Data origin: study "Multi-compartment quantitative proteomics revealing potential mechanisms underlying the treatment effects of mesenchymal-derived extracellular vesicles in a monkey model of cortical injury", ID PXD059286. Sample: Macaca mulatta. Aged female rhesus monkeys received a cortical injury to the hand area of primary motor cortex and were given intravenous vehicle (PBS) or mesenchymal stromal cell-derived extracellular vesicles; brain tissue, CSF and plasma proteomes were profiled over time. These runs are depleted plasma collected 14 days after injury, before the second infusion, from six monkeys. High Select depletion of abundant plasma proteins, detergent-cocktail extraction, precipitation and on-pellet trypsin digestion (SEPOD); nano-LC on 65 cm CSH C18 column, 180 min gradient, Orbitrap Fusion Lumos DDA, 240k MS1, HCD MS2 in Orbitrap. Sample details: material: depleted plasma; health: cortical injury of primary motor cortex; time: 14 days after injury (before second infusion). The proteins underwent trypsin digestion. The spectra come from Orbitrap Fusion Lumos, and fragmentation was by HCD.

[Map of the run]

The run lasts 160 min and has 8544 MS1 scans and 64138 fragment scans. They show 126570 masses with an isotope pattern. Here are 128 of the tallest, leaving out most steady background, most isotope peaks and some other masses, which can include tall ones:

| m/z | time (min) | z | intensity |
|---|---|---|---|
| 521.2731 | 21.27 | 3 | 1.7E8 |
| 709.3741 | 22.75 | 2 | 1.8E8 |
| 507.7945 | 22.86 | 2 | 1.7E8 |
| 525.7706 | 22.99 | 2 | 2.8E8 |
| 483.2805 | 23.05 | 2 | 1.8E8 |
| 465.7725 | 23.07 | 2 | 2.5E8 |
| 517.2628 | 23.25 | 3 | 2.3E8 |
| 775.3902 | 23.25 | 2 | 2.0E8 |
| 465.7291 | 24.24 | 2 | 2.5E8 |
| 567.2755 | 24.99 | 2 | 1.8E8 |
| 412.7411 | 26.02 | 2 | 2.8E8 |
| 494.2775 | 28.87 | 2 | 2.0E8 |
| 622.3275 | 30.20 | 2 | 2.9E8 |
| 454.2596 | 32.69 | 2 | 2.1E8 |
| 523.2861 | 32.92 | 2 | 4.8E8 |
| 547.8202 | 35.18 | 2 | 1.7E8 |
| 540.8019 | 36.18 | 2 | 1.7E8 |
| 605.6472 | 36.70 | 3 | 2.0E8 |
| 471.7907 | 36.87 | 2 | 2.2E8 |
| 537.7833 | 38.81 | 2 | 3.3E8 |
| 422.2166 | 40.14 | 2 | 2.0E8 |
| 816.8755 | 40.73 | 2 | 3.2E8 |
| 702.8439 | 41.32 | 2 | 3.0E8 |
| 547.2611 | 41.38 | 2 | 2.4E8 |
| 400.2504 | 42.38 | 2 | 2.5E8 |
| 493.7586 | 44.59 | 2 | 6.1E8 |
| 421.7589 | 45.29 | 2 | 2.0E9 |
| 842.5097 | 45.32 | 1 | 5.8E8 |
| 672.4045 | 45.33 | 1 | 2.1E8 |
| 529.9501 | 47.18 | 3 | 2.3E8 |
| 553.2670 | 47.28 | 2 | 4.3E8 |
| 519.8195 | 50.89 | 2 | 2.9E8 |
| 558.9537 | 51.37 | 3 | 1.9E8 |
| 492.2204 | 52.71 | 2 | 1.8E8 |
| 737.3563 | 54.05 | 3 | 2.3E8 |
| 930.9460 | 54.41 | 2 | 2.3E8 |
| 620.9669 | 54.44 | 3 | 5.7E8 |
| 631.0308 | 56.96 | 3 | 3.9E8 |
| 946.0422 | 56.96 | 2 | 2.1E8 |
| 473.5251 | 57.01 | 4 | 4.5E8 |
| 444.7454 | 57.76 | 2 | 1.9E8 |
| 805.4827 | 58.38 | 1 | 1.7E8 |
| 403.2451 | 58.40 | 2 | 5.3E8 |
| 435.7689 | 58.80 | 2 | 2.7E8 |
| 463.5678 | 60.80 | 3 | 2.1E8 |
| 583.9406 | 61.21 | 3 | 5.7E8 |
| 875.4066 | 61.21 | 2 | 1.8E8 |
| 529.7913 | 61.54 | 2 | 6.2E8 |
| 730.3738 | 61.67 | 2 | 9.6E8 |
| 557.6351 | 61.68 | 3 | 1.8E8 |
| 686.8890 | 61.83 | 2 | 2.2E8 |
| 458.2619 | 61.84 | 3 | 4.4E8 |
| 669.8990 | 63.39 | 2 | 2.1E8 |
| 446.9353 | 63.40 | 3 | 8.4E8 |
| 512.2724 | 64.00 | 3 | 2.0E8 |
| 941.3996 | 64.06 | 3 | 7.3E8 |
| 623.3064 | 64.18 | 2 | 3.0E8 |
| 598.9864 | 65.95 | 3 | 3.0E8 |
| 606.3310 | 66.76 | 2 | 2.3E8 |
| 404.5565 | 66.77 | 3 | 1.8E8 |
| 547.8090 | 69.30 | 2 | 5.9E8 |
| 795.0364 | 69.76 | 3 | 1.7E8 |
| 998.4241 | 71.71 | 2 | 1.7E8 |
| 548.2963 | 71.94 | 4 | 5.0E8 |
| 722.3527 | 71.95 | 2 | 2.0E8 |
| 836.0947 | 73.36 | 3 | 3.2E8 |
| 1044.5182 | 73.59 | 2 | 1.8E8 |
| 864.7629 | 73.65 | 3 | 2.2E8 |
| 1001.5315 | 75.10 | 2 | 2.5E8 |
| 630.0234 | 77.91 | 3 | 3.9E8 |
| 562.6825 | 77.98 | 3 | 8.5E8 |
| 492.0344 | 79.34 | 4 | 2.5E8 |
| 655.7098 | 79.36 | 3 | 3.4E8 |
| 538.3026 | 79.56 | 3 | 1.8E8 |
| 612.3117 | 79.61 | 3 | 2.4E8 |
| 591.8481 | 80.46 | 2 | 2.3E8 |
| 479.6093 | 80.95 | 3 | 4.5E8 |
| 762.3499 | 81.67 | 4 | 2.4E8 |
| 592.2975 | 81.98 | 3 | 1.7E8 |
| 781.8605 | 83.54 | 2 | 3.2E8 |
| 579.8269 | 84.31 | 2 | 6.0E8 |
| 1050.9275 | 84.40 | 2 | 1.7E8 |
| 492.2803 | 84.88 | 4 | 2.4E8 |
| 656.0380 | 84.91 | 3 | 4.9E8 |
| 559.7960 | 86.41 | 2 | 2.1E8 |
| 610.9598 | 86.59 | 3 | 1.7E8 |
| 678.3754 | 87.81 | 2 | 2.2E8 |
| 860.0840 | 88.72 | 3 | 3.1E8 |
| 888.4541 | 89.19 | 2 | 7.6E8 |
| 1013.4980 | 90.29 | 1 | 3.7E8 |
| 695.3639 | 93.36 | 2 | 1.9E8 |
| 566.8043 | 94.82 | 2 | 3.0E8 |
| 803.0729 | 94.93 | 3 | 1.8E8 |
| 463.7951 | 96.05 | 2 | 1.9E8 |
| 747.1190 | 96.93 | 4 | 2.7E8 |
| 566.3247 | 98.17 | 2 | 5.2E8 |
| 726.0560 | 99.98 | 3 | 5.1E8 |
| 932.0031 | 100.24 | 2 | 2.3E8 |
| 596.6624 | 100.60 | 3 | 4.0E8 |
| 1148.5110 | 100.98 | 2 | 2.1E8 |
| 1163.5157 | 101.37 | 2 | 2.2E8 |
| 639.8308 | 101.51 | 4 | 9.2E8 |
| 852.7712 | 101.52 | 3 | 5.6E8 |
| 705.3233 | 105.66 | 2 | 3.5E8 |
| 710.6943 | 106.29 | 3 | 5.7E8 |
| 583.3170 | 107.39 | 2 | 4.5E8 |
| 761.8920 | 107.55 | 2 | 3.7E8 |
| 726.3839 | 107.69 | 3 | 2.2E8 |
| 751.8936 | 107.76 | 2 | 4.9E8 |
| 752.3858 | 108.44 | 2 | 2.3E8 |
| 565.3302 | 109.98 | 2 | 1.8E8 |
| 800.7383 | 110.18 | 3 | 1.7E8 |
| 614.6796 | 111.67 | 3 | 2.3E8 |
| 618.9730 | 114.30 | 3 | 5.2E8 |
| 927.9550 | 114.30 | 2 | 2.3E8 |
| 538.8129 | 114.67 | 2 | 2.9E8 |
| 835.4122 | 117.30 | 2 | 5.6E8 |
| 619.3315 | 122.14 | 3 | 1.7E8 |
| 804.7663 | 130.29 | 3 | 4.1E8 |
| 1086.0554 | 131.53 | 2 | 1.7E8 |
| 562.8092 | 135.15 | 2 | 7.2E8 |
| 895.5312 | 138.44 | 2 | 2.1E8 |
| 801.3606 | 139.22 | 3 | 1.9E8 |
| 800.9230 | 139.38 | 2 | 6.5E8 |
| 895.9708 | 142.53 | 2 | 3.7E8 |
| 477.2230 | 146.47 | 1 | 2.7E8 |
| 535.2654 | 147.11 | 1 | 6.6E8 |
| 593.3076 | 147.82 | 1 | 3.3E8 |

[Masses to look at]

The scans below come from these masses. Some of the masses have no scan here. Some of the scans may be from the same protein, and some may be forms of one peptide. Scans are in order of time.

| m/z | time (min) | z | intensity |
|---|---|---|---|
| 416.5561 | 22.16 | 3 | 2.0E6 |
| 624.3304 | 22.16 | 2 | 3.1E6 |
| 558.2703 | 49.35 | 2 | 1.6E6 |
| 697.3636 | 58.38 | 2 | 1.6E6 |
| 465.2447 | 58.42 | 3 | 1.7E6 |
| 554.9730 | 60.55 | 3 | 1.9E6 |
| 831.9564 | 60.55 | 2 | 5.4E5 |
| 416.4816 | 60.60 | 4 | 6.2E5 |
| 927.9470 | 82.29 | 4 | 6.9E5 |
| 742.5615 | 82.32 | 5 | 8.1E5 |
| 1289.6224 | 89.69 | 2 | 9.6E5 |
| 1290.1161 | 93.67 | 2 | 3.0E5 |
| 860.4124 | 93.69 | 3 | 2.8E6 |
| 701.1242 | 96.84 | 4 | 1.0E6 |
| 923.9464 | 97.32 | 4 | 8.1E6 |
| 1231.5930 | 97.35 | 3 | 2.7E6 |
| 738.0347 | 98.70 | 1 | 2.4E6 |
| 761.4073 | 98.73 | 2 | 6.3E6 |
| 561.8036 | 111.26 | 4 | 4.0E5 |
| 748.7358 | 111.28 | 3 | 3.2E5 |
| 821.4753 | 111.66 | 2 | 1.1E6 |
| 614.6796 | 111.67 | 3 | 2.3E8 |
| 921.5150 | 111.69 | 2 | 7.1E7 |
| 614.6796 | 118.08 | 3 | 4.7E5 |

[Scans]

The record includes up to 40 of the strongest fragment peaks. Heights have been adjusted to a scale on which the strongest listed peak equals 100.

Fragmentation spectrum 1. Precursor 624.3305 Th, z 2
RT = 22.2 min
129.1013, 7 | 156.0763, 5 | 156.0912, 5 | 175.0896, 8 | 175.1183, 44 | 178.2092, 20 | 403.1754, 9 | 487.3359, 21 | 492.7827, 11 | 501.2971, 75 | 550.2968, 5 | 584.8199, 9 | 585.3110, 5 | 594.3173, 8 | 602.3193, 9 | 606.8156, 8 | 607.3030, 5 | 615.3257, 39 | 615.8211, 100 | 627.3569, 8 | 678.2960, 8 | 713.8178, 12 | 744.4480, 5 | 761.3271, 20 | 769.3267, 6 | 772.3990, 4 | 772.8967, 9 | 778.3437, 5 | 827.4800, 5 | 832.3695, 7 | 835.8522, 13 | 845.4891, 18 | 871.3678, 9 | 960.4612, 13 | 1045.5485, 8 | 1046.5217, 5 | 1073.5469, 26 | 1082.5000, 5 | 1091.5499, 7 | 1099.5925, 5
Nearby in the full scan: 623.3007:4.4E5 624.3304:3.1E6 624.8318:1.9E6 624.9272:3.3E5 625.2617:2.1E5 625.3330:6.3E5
ID: MDRTQEAKIR (secure, 99%)
Source protein: Complement C3 (C3, H9EXI6)
Identified fragments: 175.1183 -> y1 +R | 487.3359 -> y4 +AKI | 744.4480 -> y6 +QE | 845.4891 -> y7 +T | 501.2971 -> y8^2+ +R | 403.1754 -> b3 +MDR | 761.3271 -> b6 +TQE | 832.3695 -> b7 +A | 960.4612 -> b8 +K | 1073.5469 -> b9 +I | 827.4800 -> y7-18 | 492.7827 -> y8-17^2+ | 1099.5925 -> y9-17 | 550.2968 -> y9-17^2+ | 1045.5485 -> a9 | 615.3257 -> parent-18^2+ | 615.8211 -> parent-17^2+

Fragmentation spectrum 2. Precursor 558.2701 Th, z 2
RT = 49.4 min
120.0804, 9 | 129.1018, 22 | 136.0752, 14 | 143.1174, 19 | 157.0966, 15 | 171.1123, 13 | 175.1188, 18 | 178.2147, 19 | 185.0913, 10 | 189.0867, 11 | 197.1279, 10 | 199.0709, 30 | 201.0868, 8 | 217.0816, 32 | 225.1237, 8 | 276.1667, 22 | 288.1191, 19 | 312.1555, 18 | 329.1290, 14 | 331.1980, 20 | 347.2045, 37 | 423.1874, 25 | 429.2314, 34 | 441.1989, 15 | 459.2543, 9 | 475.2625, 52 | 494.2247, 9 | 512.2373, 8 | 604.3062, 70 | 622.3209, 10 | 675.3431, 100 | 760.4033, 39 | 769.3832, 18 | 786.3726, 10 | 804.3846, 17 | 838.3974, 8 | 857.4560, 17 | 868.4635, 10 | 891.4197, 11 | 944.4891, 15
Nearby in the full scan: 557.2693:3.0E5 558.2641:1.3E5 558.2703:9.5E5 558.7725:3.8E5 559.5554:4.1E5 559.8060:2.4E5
ID: [Glu->pyro-Glu]-ELSEAEQATR (favoured, 75%)
Source protein: Complement C3 (C3, H9EXI6), if the peptide is right
Identified fragments: 175.1188 -> y1 +R | 276.1667 -> y2 +T | 347.2045 -> y3 +A | 475.2625 -> y4 +Q | 604.3062 -> y5 +E | 675.3431 -> y6 +A | 804.3846 -> y7 +E | 891.4197 -> y8 +S | 225.1237 -> b2 +[Glu->pyro-Glu]-EL | 312.1555 -> b3 +S | 441.1989 -> b4 +E | 512.2373 -> b5 +A | 786.3726 -> y7-18 | 423.1874 -> b4-18 | 494.2247 -> b5-18 | 197.1279 -> a2 | 189.0867 -> internal SE-28 | 199.0709 -> internal SE-18 | 201.0868 -> internal EA | 217.0816 -> internal SE | 288.1191 -> internal SEA

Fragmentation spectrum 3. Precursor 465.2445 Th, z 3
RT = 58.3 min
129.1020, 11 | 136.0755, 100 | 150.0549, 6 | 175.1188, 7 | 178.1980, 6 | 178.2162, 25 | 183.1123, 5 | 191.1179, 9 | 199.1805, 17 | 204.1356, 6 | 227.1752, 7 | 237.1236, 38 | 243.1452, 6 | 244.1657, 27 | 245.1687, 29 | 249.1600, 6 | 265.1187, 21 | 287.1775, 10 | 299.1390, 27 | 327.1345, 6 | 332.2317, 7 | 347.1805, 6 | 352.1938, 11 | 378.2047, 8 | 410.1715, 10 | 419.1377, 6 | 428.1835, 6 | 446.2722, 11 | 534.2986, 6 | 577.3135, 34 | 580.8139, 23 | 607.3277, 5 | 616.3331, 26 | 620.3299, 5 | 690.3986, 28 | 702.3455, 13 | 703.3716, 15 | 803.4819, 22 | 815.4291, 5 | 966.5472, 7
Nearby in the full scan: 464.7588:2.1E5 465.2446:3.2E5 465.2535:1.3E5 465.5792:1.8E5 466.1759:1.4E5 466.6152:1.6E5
ID: YYTYLIMNKGK (secure, 99%)
Source protein: Complement C3 (C3, H9EXI6)
Identified fragments: 204.1356 -> y2 +GK | 332.2317 -> y3 +K | 446.2722 -> y4 +N | 577.3135 -> y5 +M | 690.3986 -> y6 +I | 803.4819 -> y7 +L | 966.5472 -> y8 +Y | 534.2986 -> y9^2+ +T | 327.1345 -> b2 +YY | 428.1835 -> b3 +T | 129.1020 -> y1-18 | 410.1715 -> b3-18 | 299.1390 -> a2 | 199.1805 -> internal LI-28 | 227.1752 -> internal LI | 237.1236 -> internal YT-28 | 243.1452 -> internal NK | 265.1187 -> internal YT | 378.2047 -> internal TYL | 136.0755 -> imm Y

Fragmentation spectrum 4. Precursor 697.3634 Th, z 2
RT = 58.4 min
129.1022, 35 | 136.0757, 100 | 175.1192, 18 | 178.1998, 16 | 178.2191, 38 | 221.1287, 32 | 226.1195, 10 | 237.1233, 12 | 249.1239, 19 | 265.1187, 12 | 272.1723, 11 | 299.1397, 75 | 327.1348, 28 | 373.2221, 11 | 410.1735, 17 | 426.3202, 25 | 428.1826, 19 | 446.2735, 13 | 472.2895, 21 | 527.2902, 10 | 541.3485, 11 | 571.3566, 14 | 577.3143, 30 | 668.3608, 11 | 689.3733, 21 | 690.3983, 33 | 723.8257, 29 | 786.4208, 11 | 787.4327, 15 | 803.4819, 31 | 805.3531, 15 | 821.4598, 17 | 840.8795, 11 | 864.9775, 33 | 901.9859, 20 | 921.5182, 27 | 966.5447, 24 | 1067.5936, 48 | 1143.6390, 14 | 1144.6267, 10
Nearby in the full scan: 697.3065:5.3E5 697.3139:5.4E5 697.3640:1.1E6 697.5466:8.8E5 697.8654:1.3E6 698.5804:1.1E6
The same neutral mass as scan 3, in a different charge state and at about the same time. Recurring here: that scan's b2, b3, y4, y5, y6, y7 and y8.
ID: YYTYLIMNKGK (secure, 99%)
Source protein: Complement C3 (C3, H9EXI6)
Identified fragments: 446.2735 -> y4 | 577.3143 -> y5 +M | 690.3983 -> y6 +I | 803.4819 -> y7 +L | 966.5447 -> y8 +Y | 1067.5936 -> y9 +T | 327.1348 -> b2 +YY | 428.1826 -> b3 +T | 129.1022 -> y1-18 | 410.1735 -> b3-18 | 299.1397 -> a2 | 237.1233 -> internal YT-28 | 265.1187 -> internal YT | 136.0757 -> imm Y

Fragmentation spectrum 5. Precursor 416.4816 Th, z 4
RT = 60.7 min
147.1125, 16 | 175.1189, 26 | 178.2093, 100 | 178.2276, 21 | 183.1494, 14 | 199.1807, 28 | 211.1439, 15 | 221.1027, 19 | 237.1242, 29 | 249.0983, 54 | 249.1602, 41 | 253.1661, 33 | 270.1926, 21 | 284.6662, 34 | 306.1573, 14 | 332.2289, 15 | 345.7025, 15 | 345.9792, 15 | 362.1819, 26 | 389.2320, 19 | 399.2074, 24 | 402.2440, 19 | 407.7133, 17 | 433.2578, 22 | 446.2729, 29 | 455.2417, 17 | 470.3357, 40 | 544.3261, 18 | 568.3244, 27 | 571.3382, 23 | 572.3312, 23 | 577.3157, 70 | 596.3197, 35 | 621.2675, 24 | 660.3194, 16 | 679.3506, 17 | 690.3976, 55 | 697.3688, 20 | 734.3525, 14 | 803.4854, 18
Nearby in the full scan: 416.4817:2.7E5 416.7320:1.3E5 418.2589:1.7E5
Relative to scan 4, the neutral mass is about 269.19 Da heavier. Shared peaks include that scan's y4, y5, y6 and y7. Moved by the same mass: that scan's b2 to 596.3197 (b4 here), b3 to 697.3688 (b5 here).
ID: IRYYTYLIMNKGK (secure, 99%)
Source protein: Complement C3 (C3, H9EXI6)
Identified fragments: 147.1125 -> y1 +K | 332.2289 -> y3 +KG | 446.2729 -> y4 +N | 577.3157 -> y5 +M | 690.3976 -> y6 +I | 345.7025 -> y6^2+ | 803.4854 -> y7 +L | 402.2440 -> y7^2+ | 270.1926 -> b2 +IR | 433.2578 -> b3 +Y | 596.3197 -> b4 +Y | 697.3688 -> b5 +T | 253.1661 -> b2-17 | 679.3506 -> b5-18 | 568.3244 -> a4

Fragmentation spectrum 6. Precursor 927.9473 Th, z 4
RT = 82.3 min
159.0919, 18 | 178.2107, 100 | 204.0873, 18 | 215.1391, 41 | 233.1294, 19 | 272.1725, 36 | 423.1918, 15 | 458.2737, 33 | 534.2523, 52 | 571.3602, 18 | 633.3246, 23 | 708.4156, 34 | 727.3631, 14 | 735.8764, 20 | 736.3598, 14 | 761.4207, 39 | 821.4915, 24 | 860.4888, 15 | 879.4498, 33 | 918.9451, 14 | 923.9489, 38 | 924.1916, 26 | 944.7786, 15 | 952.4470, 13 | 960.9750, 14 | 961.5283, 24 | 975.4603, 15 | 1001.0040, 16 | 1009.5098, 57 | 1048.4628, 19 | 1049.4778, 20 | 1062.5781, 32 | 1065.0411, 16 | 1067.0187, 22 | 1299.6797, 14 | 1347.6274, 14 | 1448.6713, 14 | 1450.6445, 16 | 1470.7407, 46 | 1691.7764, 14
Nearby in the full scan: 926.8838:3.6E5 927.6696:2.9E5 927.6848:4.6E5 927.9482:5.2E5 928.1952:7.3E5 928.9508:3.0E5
ID: ELSEAEQATRTM[Oxidation]EAQPYSTVGNSNNYLHLSVPR (probable, 90%)
Source protein: Complement C3 (C3, H9EXI6)
Identified fragments: 272.1725 -> y2 +PR | 458.2737 -> y4 +SV | 571.3602 -> y5 +L | 708.4156 -> y6 +H | 821.4915 -> y7 +L | 1299.6797 -> y11 | 1470.7407 -> y13 +GN | 735.8764 -> y13^2+ | 879.4498 -> y16^2+ +STV | 960.9750 -> y17^2+ +Y | 1009.5098 -> y18^2+ +P | 1691.7764 -> b15 | 727.3631 -> y13-17^2+ | 1001.0040 -> y18-17^2+ | 1065.0411 -> y19-17^2+ | 215.1391 -> a2

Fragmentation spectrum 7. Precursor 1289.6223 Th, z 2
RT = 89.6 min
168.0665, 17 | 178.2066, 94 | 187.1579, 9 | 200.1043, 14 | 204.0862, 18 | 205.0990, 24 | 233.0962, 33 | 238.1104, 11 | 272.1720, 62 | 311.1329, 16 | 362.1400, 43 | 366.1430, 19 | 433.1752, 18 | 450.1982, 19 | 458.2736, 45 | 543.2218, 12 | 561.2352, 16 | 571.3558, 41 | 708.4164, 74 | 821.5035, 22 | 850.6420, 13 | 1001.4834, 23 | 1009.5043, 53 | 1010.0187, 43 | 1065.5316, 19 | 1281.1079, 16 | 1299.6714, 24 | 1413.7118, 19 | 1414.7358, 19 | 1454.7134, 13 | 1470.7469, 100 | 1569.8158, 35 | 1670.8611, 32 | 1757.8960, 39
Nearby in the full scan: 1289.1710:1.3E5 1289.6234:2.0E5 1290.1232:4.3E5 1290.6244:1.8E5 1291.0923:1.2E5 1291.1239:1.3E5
Relative to scan 6, the neutral mass is about 1130.53 Da lighter. Recurring here: scan 6's y2, y4, y5, y6, y7, y11, y13 and y18^2+. Moved by the same mass: scan 6's b15 to 561.2352 (b5 here).
ID: TMEAQPYSTVGNSNNYLHLSVPR (secure, 99%)
Source protein: Complement C3 (C3, H9EXI6)
Identified fragments: 272.1720 -> y2 +PR | 458.2736 -> y4 +SV | 571.3558 -> y5 +L | 708.4164 -> y6 +H | 821.5035 -> y7 +L | 1299.6714 -> y11 | 1413.7118 -> y12 +N | 1470.7469 -> y13 +G | 1569.8158 -> y14 +V | 1670.8611 -> y15 +T | 1757.8960 -> y16 +S | 1009.5043 -> y18^2+ +PY | 233.0962 -> b2 +TM | 362.1400 -> b3 +E | 433.1752 -> b4 +A | 561.2352 -> b5 +Q | 543.2218 -> b5-18 | 205.0990 -> a2 | 1281.1079 -> parent-17^2+ | 200.1043 -> internal AQ

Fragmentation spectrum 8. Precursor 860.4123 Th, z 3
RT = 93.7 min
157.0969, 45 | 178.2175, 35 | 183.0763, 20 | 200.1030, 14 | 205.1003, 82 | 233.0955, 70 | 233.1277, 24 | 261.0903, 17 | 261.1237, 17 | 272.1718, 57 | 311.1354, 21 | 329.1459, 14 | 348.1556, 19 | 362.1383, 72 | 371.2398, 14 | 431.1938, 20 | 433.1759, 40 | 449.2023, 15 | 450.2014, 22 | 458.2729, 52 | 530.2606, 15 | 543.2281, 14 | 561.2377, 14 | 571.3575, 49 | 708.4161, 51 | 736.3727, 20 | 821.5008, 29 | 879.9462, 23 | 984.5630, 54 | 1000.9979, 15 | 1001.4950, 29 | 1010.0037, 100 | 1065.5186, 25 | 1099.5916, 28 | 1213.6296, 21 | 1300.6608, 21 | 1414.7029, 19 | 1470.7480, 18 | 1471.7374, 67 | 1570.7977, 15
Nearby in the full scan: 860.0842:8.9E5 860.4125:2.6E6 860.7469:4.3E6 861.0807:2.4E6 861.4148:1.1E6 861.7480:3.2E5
Against scan 7, this peptide measures about 0.99 Da heavier. Recurring here: that scan's b3, b4, b5, y2, y4, y5, y6 and y7. Moved by the same mass, divided by the ion's charge: scan 7's y11 to 1300.6608, y12 to 1414.7029, y13 to 1471.7374, y14 to 1570.7977, y18^2+ to 1010.0037.
ID: TMEAQPYSTVGNSNN[Deamidated]YLHLSVPR (secure, 98%)
Source protein: Complement C3 (C3, H9EXI6)
Identified fragments: 272.1718 -> y2 +PR | 371.2398 -> y3 +V | 458.2729 -> y4 +S | 571.3575 -> y5 +L | 708.4161 -> y6 +H | 821.5008 -> y7 +L | 984.5630 -> y8 +Y | 1099.5916 -> y9 +N[Deamidated] | 1213.6296 -> y10 +N | 1300.6608 -> y11 +S | 1414.7029 -> y12 +N | 1471.7374 -> y13 +G | 736.3727 -> y13^2+ | 1570.7977 -> y14 +V | 879.9462 -> y16^2+ +ST | 1010.0037 -> y18^2+ +PY | 233.0955 -> b2 +TM | 362.1383 -> b3 +E | 433.1759 -> b4 +A | 561.2377 -> b5 +Q | 1000.9979 -> y18-18^2+ | 1001.4950 -> y18-17^2+ | 1065.5186 -> y19-17^2+ | 543.2281 -> b5-18 | 205.1003 -> a2 | 157.0969 -> internal VG | 200.1030 -> internal AQ | 233.1277 -> internal PY-28 | 261.0903 -> internal ME | 261.1237 -> internal PY | 311.1354 -> internal EAQ-18 | 329.1459 -> internal EAQ | 348.1556 -> internal PYS | 449.2023 -> internal PYST

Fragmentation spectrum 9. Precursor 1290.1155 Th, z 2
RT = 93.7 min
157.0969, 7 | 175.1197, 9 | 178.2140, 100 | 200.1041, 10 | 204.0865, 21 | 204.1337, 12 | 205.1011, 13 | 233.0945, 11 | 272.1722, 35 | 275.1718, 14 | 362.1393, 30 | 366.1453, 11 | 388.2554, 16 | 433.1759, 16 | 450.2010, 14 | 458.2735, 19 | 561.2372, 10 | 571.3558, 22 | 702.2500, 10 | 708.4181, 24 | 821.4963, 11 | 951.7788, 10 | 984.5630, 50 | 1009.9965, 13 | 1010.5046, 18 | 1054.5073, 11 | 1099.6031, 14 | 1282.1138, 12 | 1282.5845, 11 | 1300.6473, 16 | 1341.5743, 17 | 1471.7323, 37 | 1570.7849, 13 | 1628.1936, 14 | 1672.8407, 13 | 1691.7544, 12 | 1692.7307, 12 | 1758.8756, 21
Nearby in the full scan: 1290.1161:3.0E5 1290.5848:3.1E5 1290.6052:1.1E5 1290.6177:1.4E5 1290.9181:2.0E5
The same neutral mass as scan 8, at another charge and at about the same time. Recurring here: scan 8's y6, y7, y8, y9, y11, y13, y14 and y18^2+.
ID: TMEAQPYSTVGNSNN[Deamidated]YLHLSVPR (secure, 98%)
Source protein: Complement C3 (C3, H9EXI6)
Identified fragments: 175.1197 -> y1 +R | 272.1722 -> y2 +P | 458.2735 -> y4 +SV | 571.3558 -> y5 +L | 708.4181 -> y6 +H | 821.4963 -> y7 +L | 984.5630 -> y8 +Y | 1099.6031 -> y9 +N[Deamidated] | 1300.6473 -> y11 +SN | 1471.7323 -> y13 +GN | 1570.7849 -> y14 +V | 1758.8756 -> y16 +ST | 1009.9965 -> y18^2+ +PY | 233.0945 -> b2 +TM | 362.1393 -> b3 +E | 433.1759 -> b4 +A | 561.2372 -> b5 +Q | 205.1011 -> a2 | 157.0969 -> internal VG | 200.1041 -> internal AQ | 1010.5046 -> y18^2+ isotope

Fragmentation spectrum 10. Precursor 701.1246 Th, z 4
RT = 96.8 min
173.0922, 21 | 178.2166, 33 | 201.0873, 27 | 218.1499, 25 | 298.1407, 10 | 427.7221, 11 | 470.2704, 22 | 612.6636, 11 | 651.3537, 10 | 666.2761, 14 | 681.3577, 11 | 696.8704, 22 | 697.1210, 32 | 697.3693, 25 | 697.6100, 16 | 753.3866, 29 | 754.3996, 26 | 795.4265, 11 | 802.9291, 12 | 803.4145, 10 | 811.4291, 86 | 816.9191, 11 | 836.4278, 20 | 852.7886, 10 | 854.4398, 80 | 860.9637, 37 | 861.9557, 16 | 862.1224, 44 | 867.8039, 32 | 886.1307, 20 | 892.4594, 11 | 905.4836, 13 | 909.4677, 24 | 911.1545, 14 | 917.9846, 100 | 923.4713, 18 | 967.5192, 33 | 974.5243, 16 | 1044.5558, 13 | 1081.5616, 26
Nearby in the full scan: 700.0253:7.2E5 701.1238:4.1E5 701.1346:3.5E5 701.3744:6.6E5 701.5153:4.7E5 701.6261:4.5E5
ID: AELRPGETLNVNFLLRMDRTQEAK (probable, 90%)
Source protein: Complement C3 (C3, H9EXI6)
Identified fragments: 218.1499 -> y2 +AK | 754.3996 -> y12^2+ | 811.4291 -> y13^2+ +N | 860.9637 -> y14^2+ +V | 917.9846 -> y15^2+ +N | 974.5243 -> y16^2+ +L | 867.8039 -> y22^3+ | 201.0873 -> b2 +AE | 470.2704 -> b4 +LR | 753.3866 -> b7 +PGE | 854.4398 -> b8 +T | 427.7221 -> b8^2+ | 967.5192 -> b9 +L | 1081.5616 -> b10 +N | 862.1224 -> b22^3+ | 909.4677 -> y15-17^2+ | 836.4278 -> b8-18 | 173.0922 -> a2 | 696.8704 -> parent-17^4+ | 697.1210 -> parent-17^4+ isotope | 697.3693 -> parent-17^4+ 2nd isotope

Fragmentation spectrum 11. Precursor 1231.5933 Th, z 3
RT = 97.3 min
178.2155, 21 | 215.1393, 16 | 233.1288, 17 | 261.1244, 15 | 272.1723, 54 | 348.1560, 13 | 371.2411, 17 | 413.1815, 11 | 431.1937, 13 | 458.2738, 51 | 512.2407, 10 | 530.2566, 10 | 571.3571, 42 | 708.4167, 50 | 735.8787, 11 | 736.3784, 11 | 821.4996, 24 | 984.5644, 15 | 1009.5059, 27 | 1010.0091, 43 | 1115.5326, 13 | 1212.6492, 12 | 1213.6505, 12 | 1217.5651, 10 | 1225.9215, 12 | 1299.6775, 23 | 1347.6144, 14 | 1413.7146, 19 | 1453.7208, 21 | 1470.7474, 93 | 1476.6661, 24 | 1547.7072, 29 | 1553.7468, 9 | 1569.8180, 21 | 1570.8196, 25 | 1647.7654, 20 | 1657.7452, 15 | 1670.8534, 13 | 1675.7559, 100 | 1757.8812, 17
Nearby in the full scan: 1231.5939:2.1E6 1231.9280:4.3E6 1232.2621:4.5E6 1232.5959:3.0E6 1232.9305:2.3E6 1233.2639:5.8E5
Compared with scan 6, this peptide measures about 16.00 Da lighter. Recurring here: that scan's y4, y5, y6, y7, y11, y13, y13^2+ and y18^2+. Moved by the same mass: that scan's b15 to 1675.7559.
ID: ELSEAEQATRTMEAQPYSTVGNSNNYLHLSVPR (secure, 99%)
Source protein: Complement C3 (C3, H9EXI6)
Identified fragments: 272.1723 -> y2 +PR | 371.2411 -> y3 +V | 458.2738 -> y4 +S | 571.3571 -> y5 +L | 708.4167 -> y6 +H | 821.4996 -> y7 +L | 984.5644 -> y8 +Y | 1212.6492 -> y10 +NN | 1299.6775 -> y11 +S | 1413.7146 -> y12 +N | 1470.7474 -> y13 +G | 735.8787 -> y13^2+ | 1569.8180 -> y14 +V | 1670.8534 -> y15 +T | 1757.8812 -> y16 +S | 1009.5059 -> y18^2+ +PY | 1453.7208 -> y26^2+ | 1115.5326 -> b10 | 1347.6144 -> b12 +TM | 1476.6661 -> b13 +E | 1547.7072 -> b14 +A | 1675.7559 -> b15 +Q | 512.2407 -> b5-18 | 1657.7452 -> b15-18 | 215.1393 -> a2 | 1647.7654 -> a15 | 1225.9215 -> parent-17^3+ | 233.1288 -> internal PY-28 | 261.1244 -> internal PY | 348.1560 -> internal PYS | 736.3784 -> y13^2+ isotope | 1010.0091 -> y18^2+ isotope | 1213.6505 -> y10 isotope | 1570.8196 -> y14 isotope

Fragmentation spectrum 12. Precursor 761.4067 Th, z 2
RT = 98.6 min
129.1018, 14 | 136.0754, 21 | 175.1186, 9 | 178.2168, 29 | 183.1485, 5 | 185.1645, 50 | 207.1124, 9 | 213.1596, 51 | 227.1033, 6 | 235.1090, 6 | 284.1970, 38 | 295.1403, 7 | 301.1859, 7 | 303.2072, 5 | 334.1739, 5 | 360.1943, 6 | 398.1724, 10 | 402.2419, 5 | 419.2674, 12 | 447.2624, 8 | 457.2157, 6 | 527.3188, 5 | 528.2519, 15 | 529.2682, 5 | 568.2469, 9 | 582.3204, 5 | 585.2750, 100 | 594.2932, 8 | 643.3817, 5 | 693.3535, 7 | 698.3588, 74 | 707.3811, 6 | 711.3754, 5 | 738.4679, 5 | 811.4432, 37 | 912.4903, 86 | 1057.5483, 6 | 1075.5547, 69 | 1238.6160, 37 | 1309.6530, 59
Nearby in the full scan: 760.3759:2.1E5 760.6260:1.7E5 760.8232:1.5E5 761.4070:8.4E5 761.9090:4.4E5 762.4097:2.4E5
ID: LVAYYTLIGAN[Ammonia-loss]GQR (uncertain, 60%) or LVAYYTLIGANGQ[Ammonia-loss]R (outside chance, 15%)
Source protein: Complement C3 (C3, H9EXI6), if the peptide is right
Identified fragments (first sequence): 175.1186 -> y1 +R | 457.2157 -> y4 +N[Ammonia-loss]GQ | 528.2519 -> y5 +A | 585.2750 -> y6 +G | 698.3588 -> y7 +I | 811.4432 -> y8 +L | 912.4903 -> y9 +T | 1075.5547 -> y10 +Y | 1238.6160 -> y11 +Y | 1309.6530 -> y12 +A | 213.1596 -> b2 +LV | 284.1970 -> b3 +A | 447.2624 -> b4 +Y | 711.3754 -> b6 +YT | 568.2469 -> y6-17 | 1057.5483 -> y10-18 | 185.1645 -> a2 | 419.2674 -> a4 | 207.1124 -> internal AY-28 | 235.1090 -> internal AY | 334.1739 -> internal VAY | 398.1724 -> internal AYY | 136.0754 -> imm Y

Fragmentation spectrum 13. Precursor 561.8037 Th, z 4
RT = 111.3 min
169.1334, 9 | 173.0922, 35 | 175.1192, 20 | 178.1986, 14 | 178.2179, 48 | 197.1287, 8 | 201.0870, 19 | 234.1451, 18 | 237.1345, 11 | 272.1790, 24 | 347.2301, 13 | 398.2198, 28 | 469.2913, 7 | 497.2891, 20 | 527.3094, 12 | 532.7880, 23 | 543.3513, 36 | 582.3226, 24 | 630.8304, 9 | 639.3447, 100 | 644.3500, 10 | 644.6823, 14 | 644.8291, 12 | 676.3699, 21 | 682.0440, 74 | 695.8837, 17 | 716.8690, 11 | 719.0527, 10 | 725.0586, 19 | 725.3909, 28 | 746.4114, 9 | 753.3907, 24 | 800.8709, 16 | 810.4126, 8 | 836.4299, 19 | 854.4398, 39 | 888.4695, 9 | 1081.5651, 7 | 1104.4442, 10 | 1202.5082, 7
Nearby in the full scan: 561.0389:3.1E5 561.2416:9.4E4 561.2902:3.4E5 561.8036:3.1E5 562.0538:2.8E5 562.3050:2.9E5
Compared with scan 10, this peptide measures about 557.28 Da lighter. The peaks in common include scan 10's b2, b7, b8 and b10. Shifted by that mass, divided by the ion's charge: that scan's y13^2+ to 532.7880 (y8^2+ here), y14^2+ to 582.3226 (y9^2+ here), y15^2+ to 639.3447 (y10^2+ here), y16^2+ to 695.8837 (y11^2+ here), y22^3+ to 682.0440 (y17^3+ here).
ID: AELRPGETLNVNFLLRMDR (secure, 99%)
Source protein: Complement C3 (C3, H9EXI6)
Identified fragments: 175.1192 -> y1 +R | 532.7880 -> y8^2+ | 582.3226 -> y9^2+ +V | 639.3447 -> y10^2+ +N | 695.8837 -> y11^2+ +L | 746.4114 -> y12^2+ +T | 644.3500 -> y16^3+ | 682.0440 -> y17^3+ +L | 725.0586 -> y18^3+ +E | 201.0870 -> b2 +AE | 753.3907 -> b7 | 854.4398 -> b8 +T | 1081.5651 -> b10 +LN | 630.8304 -> y10-17^2+ | 836.4299 -> b8-18 | 173.0922 -> a2 | 725.3909 -> a7 | 644.6823 -> y16^3+ isotope
Probably mixed in: FLHVPDTFEGHFDGVPVISK (4+, m/z 561.04): 234.1451 -> y2 | 347.2301 -> y3 | 398.2198 -> b3 | 497.2891 -> b4 | 543.3513 -> y5 | 810.4126 -> b7

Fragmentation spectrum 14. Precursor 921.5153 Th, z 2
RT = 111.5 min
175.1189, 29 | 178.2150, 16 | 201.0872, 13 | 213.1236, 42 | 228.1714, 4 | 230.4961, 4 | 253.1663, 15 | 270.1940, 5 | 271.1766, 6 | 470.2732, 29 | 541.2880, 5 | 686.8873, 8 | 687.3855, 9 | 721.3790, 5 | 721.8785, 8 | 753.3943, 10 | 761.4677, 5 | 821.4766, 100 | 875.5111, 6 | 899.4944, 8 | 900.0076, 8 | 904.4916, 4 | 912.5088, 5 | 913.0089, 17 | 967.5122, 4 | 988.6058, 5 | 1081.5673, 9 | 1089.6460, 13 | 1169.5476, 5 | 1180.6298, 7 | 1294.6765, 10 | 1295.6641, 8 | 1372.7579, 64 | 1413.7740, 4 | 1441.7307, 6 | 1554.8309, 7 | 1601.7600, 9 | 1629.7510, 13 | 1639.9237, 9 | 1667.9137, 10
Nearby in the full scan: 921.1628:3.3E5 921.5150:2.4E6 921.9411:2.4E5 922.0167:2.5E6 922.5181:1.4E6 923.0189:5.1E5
Relative to scan 13, the neutral mass is about 402.17 Da lighter. The peaks in common include that scan's b2, b7, b10 and y1.
ID: AELRPGETLNVNFLLR (secure, 99%)
Source protein: Complement C3 (C3, H9EXI6)
Identified fragments: 175.1189 -> y1 +R | 761.4677 -> y6 | 875.5111 -> y7 +N | 988.6058 -> y8 +L | 1089.6460 -> y9 +T | 1372.7579 -> y12 +PGE | 686.8873 -> y12^2+ | 821.4766 -> y14^2+ +LR | 201.0872 -> b2 +AE | 470.2732 -> b4 +LR | 753.3943 -> b7 +PGE | 967.5122 -> b9 +TL | 1081.5673 -> b10 +N | 541.2880 -> b10^2+ | 1180.6298 -> b11 +V | 1294.6765 -> b12 +N | 1441.7307 -> b13 +F | 721.3790 -> b13^2+ | 1554.8309 -> b14 +L | 1667.9137 -> b15 +L | 270.1940 -> y2-18 | 271.1766 -> y2-17 | 1639.9237 -> a15 | 912.5088 -> parent-18^2+ | 913.0089 -> parent-17^2+ | 687.3855 -> y12^2+ isotope | 721.8785 -> b13^2+ isotope

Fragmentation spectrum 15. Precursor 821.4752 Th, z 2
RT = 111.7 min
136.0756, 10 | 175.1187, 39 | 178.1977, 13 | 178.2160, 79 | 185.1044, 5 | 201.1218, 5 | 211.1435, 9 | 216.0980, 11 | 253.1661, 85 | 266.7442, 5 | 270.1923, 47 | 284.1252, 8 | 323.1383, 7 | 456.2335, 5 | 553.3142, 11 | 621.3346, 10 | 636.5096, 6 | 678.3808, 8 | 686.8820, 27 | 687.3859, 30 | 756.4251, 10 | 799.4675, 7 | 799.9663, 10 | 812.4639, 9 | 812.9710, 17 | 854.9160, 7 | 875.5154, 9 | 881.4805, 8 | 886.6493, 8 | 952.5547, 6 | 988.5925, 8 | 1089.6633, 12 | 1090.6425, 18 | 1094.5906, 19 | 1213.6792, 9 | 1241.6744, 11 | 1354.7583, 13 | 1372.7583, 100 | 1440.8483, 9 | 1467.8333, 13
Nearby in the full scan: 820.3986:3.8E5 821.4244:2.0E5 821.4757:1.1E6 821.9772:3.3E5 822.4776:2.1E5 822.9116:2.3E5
Relative to scan 14, this peptide measures about 200.08 Da lighter. Recurring here: scan 14's y1, y7, y8, y12 and y12^2+. Shifted by that mass: scan 14's b4 to 270.1923 (b2 here), b7 to 553.3142 (b5 here), b10 to 881.4805 (b8 here), b12 to 1094.5906 (b10 here), b13 to 1241.6744 (b11 here).
ID: LRPGETLNVNFLLR (secure, 99%)
Source protein: Complement C3 (C3, H9EXI6)
Identified fragments: 175.1187 -> y1 +R | 875.5154 -> y7 | 988.5925 -> y8 +L | 1372.7583 -> y12 | 686.8820 -> y12^2+ | 270.1923 -> b2 +LR | 553.3142 -> b5 +PGE | 881.4805 -> b8 +TLN | 1094.5906 -> b10 +VN | 1241.6744 -> b11 +F | 621.3346 -> b11^2+ | 1354.7583 -> b12 +L | 1467.8333 -> b13 +L | 756.4251 -> y13-17^2+ | 253.1661 -> b2-17 | 812.4639 -> parent-18^2+ | 284.1252 -> internal PGE | 687.3859 -> y12^2+ isotope | 812.9710 -> parent-18^2+ isotope

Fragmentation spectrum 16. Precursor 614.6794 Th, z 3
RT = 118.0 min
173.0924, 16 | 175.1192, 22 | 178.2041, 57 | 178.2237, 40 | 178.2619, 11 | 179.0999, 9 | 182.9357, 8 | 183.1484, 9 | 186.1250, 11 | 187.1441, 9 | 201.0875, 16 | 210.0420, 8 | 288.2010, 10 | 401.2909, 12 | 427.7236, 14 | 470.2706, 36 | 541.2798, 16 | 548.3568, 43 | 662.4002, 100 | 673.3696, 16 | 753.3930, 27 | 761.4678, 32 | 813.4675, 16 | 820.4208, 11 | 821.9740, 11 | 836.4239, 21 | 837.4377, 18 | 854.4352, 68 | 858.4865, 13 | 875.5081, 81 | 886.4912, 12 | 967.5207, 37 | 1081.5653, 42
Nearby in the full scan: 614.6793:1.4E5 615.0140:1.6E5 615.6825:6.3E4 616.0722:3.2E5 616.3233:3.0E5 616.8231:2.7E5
Same neutral mass as scan 14, in a different charge state, but 6 min later. Recurring here: that scan's b4, b7, b9, b10, b10^2+, y1, y6 and y7.
ID: AELRPGETLNVNFLLR (secure, 99%)
Source protein: Complement C3 (C3, H9EXI6)
Identified fragments: 175.1192 -> y1 +R | 288.2010 -> y2 +L | 401.2909 -> y3 +L | 548.3568 -> y4 +F | 662.4002 -> y5 +N | 761.4678 -> y6 +V | 875.5081 -> y7 +N | 201.0875 -> b2 +AE | 470.2706 -> b4 +LR | 753.3930 -> b7 +PGE | 854.4352 -> b8 +T | 427.7236 -> b8^2+ | 967.5207 -> b9 +L | 1081.5653 -> b10 +N | 541.2798 -> b10^2+ | 858.4865 -> y7-17 | 836.4239 -> b8-18 | 173.0924 -> a2

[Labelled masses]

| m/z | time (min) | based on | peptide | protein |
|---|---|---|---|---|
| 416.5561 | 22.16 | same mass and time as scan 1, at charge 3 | MDRTQEAKIR | Complement C3 (H9EXI6) |
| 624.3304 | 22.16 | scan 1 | MDRTQEAKIR | Complement C3 (H9EXI6) |
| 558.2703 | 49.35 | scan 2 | [Glu->pyro-Glu]-ELSEAEQATR (uncertain) | Complement C3 (H9EXI6), if the peptide is right |
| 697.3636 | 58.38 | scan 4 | YYTYLIMNKGK | Complement C3 (H9EXI6) |
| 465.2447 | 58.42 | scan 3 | YYTYLIMNKGK | Complement C3 (H9EXI6) |
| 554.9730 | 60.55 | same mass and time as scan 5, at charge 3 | IRYYTYLIMNKGK | Complement C3 (H9EXI6) |
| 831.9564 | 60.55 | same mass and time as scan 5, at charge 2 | IRYYTYLIMNKGK | Complement C3 (H9EXI6) |
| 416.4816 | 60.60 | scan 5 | IRYYTYLIMNKGK | Complement C3 (H9EXI6) |
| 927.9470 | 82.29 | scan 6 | ELSEAEQATRTM[Oxidation]EAQPYSTVGNSNNYLHLSVPR | Complement C3 (H9EXI6) |
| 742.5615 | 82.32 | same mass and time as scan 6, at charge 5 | ELSEAEQATRTM[Oxidation]EAQPYSTVGNSNNYLHLSVPR | Complement C3 (H9EXI6) |
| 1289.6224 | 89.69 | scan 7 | TMEAQPYSTVGNSNNYLHLSVPR | Complement C3 (H9EXI6) |
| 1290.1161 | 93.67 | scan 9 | TMEAQPYSTVGNSNN[Deamidated]YLHLSVPR | Complement C3 (H9EXI6) |
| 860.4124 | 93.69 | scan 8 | TMEAQPYSTVGNSNN[Deamidated]YLHLSVPR | Complement C3 (H9EXI6) |
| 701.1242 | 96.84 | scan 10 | AELRPGETLNVNFLLRMDRTQEAK | Complement C3 (H9EXI6) |
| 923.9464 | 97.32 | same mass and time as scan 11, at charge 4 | ELSEAEQATRTMEAQPYSTVGNSNNYLHLSVPR | Complement C3 (H9EXI6) |
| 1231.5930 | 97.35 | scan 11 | ELSEAEQATRTMEAQPYSTVGNSNNYLHLSVPR | Complement C3 (H9EXI6) |
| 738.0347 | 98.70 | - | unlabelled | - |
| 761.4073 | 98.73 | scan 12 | LVAYYTLIGAN[Ammonia-loss]GQR (uncertain) | Complement C3 (H9EXI6), if the peptide is right |
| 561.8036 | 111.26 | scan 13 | AELRPGETLNVNFLLRMDR | Complement C3 (H9EXI6) |
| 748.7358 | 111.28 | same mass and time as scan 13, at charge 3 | AELRPGETLNVNFLLRMDR | Complement C3 (H9EXI6) |
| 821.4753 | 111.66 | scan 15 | LRPGETLNVNFLLR | Complement C3 (H9EXI6) |
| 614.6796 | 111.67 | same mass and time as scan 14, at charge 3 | AELRPGETLNVNFLLR | Complement C3 (H9EXI6) |
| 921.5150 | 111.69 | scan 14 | AELRPGETLNVNFLLR | Complement C3 (H9EXI6) |
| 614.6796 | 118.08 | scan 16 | AELRPGETLNVNFLLR | Complement C3 (H9EXI6) |

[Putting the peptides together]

- Scans 1, 3, 4, 5, 6, 7, 8, 9, 10, 11, 13, 14, 15 and 16: 9 peptides of Complement C3 (C3, H9EXI6). These scans cover residues 430-499 of its 1663 residues. Scans 2 and 12 may belong here too.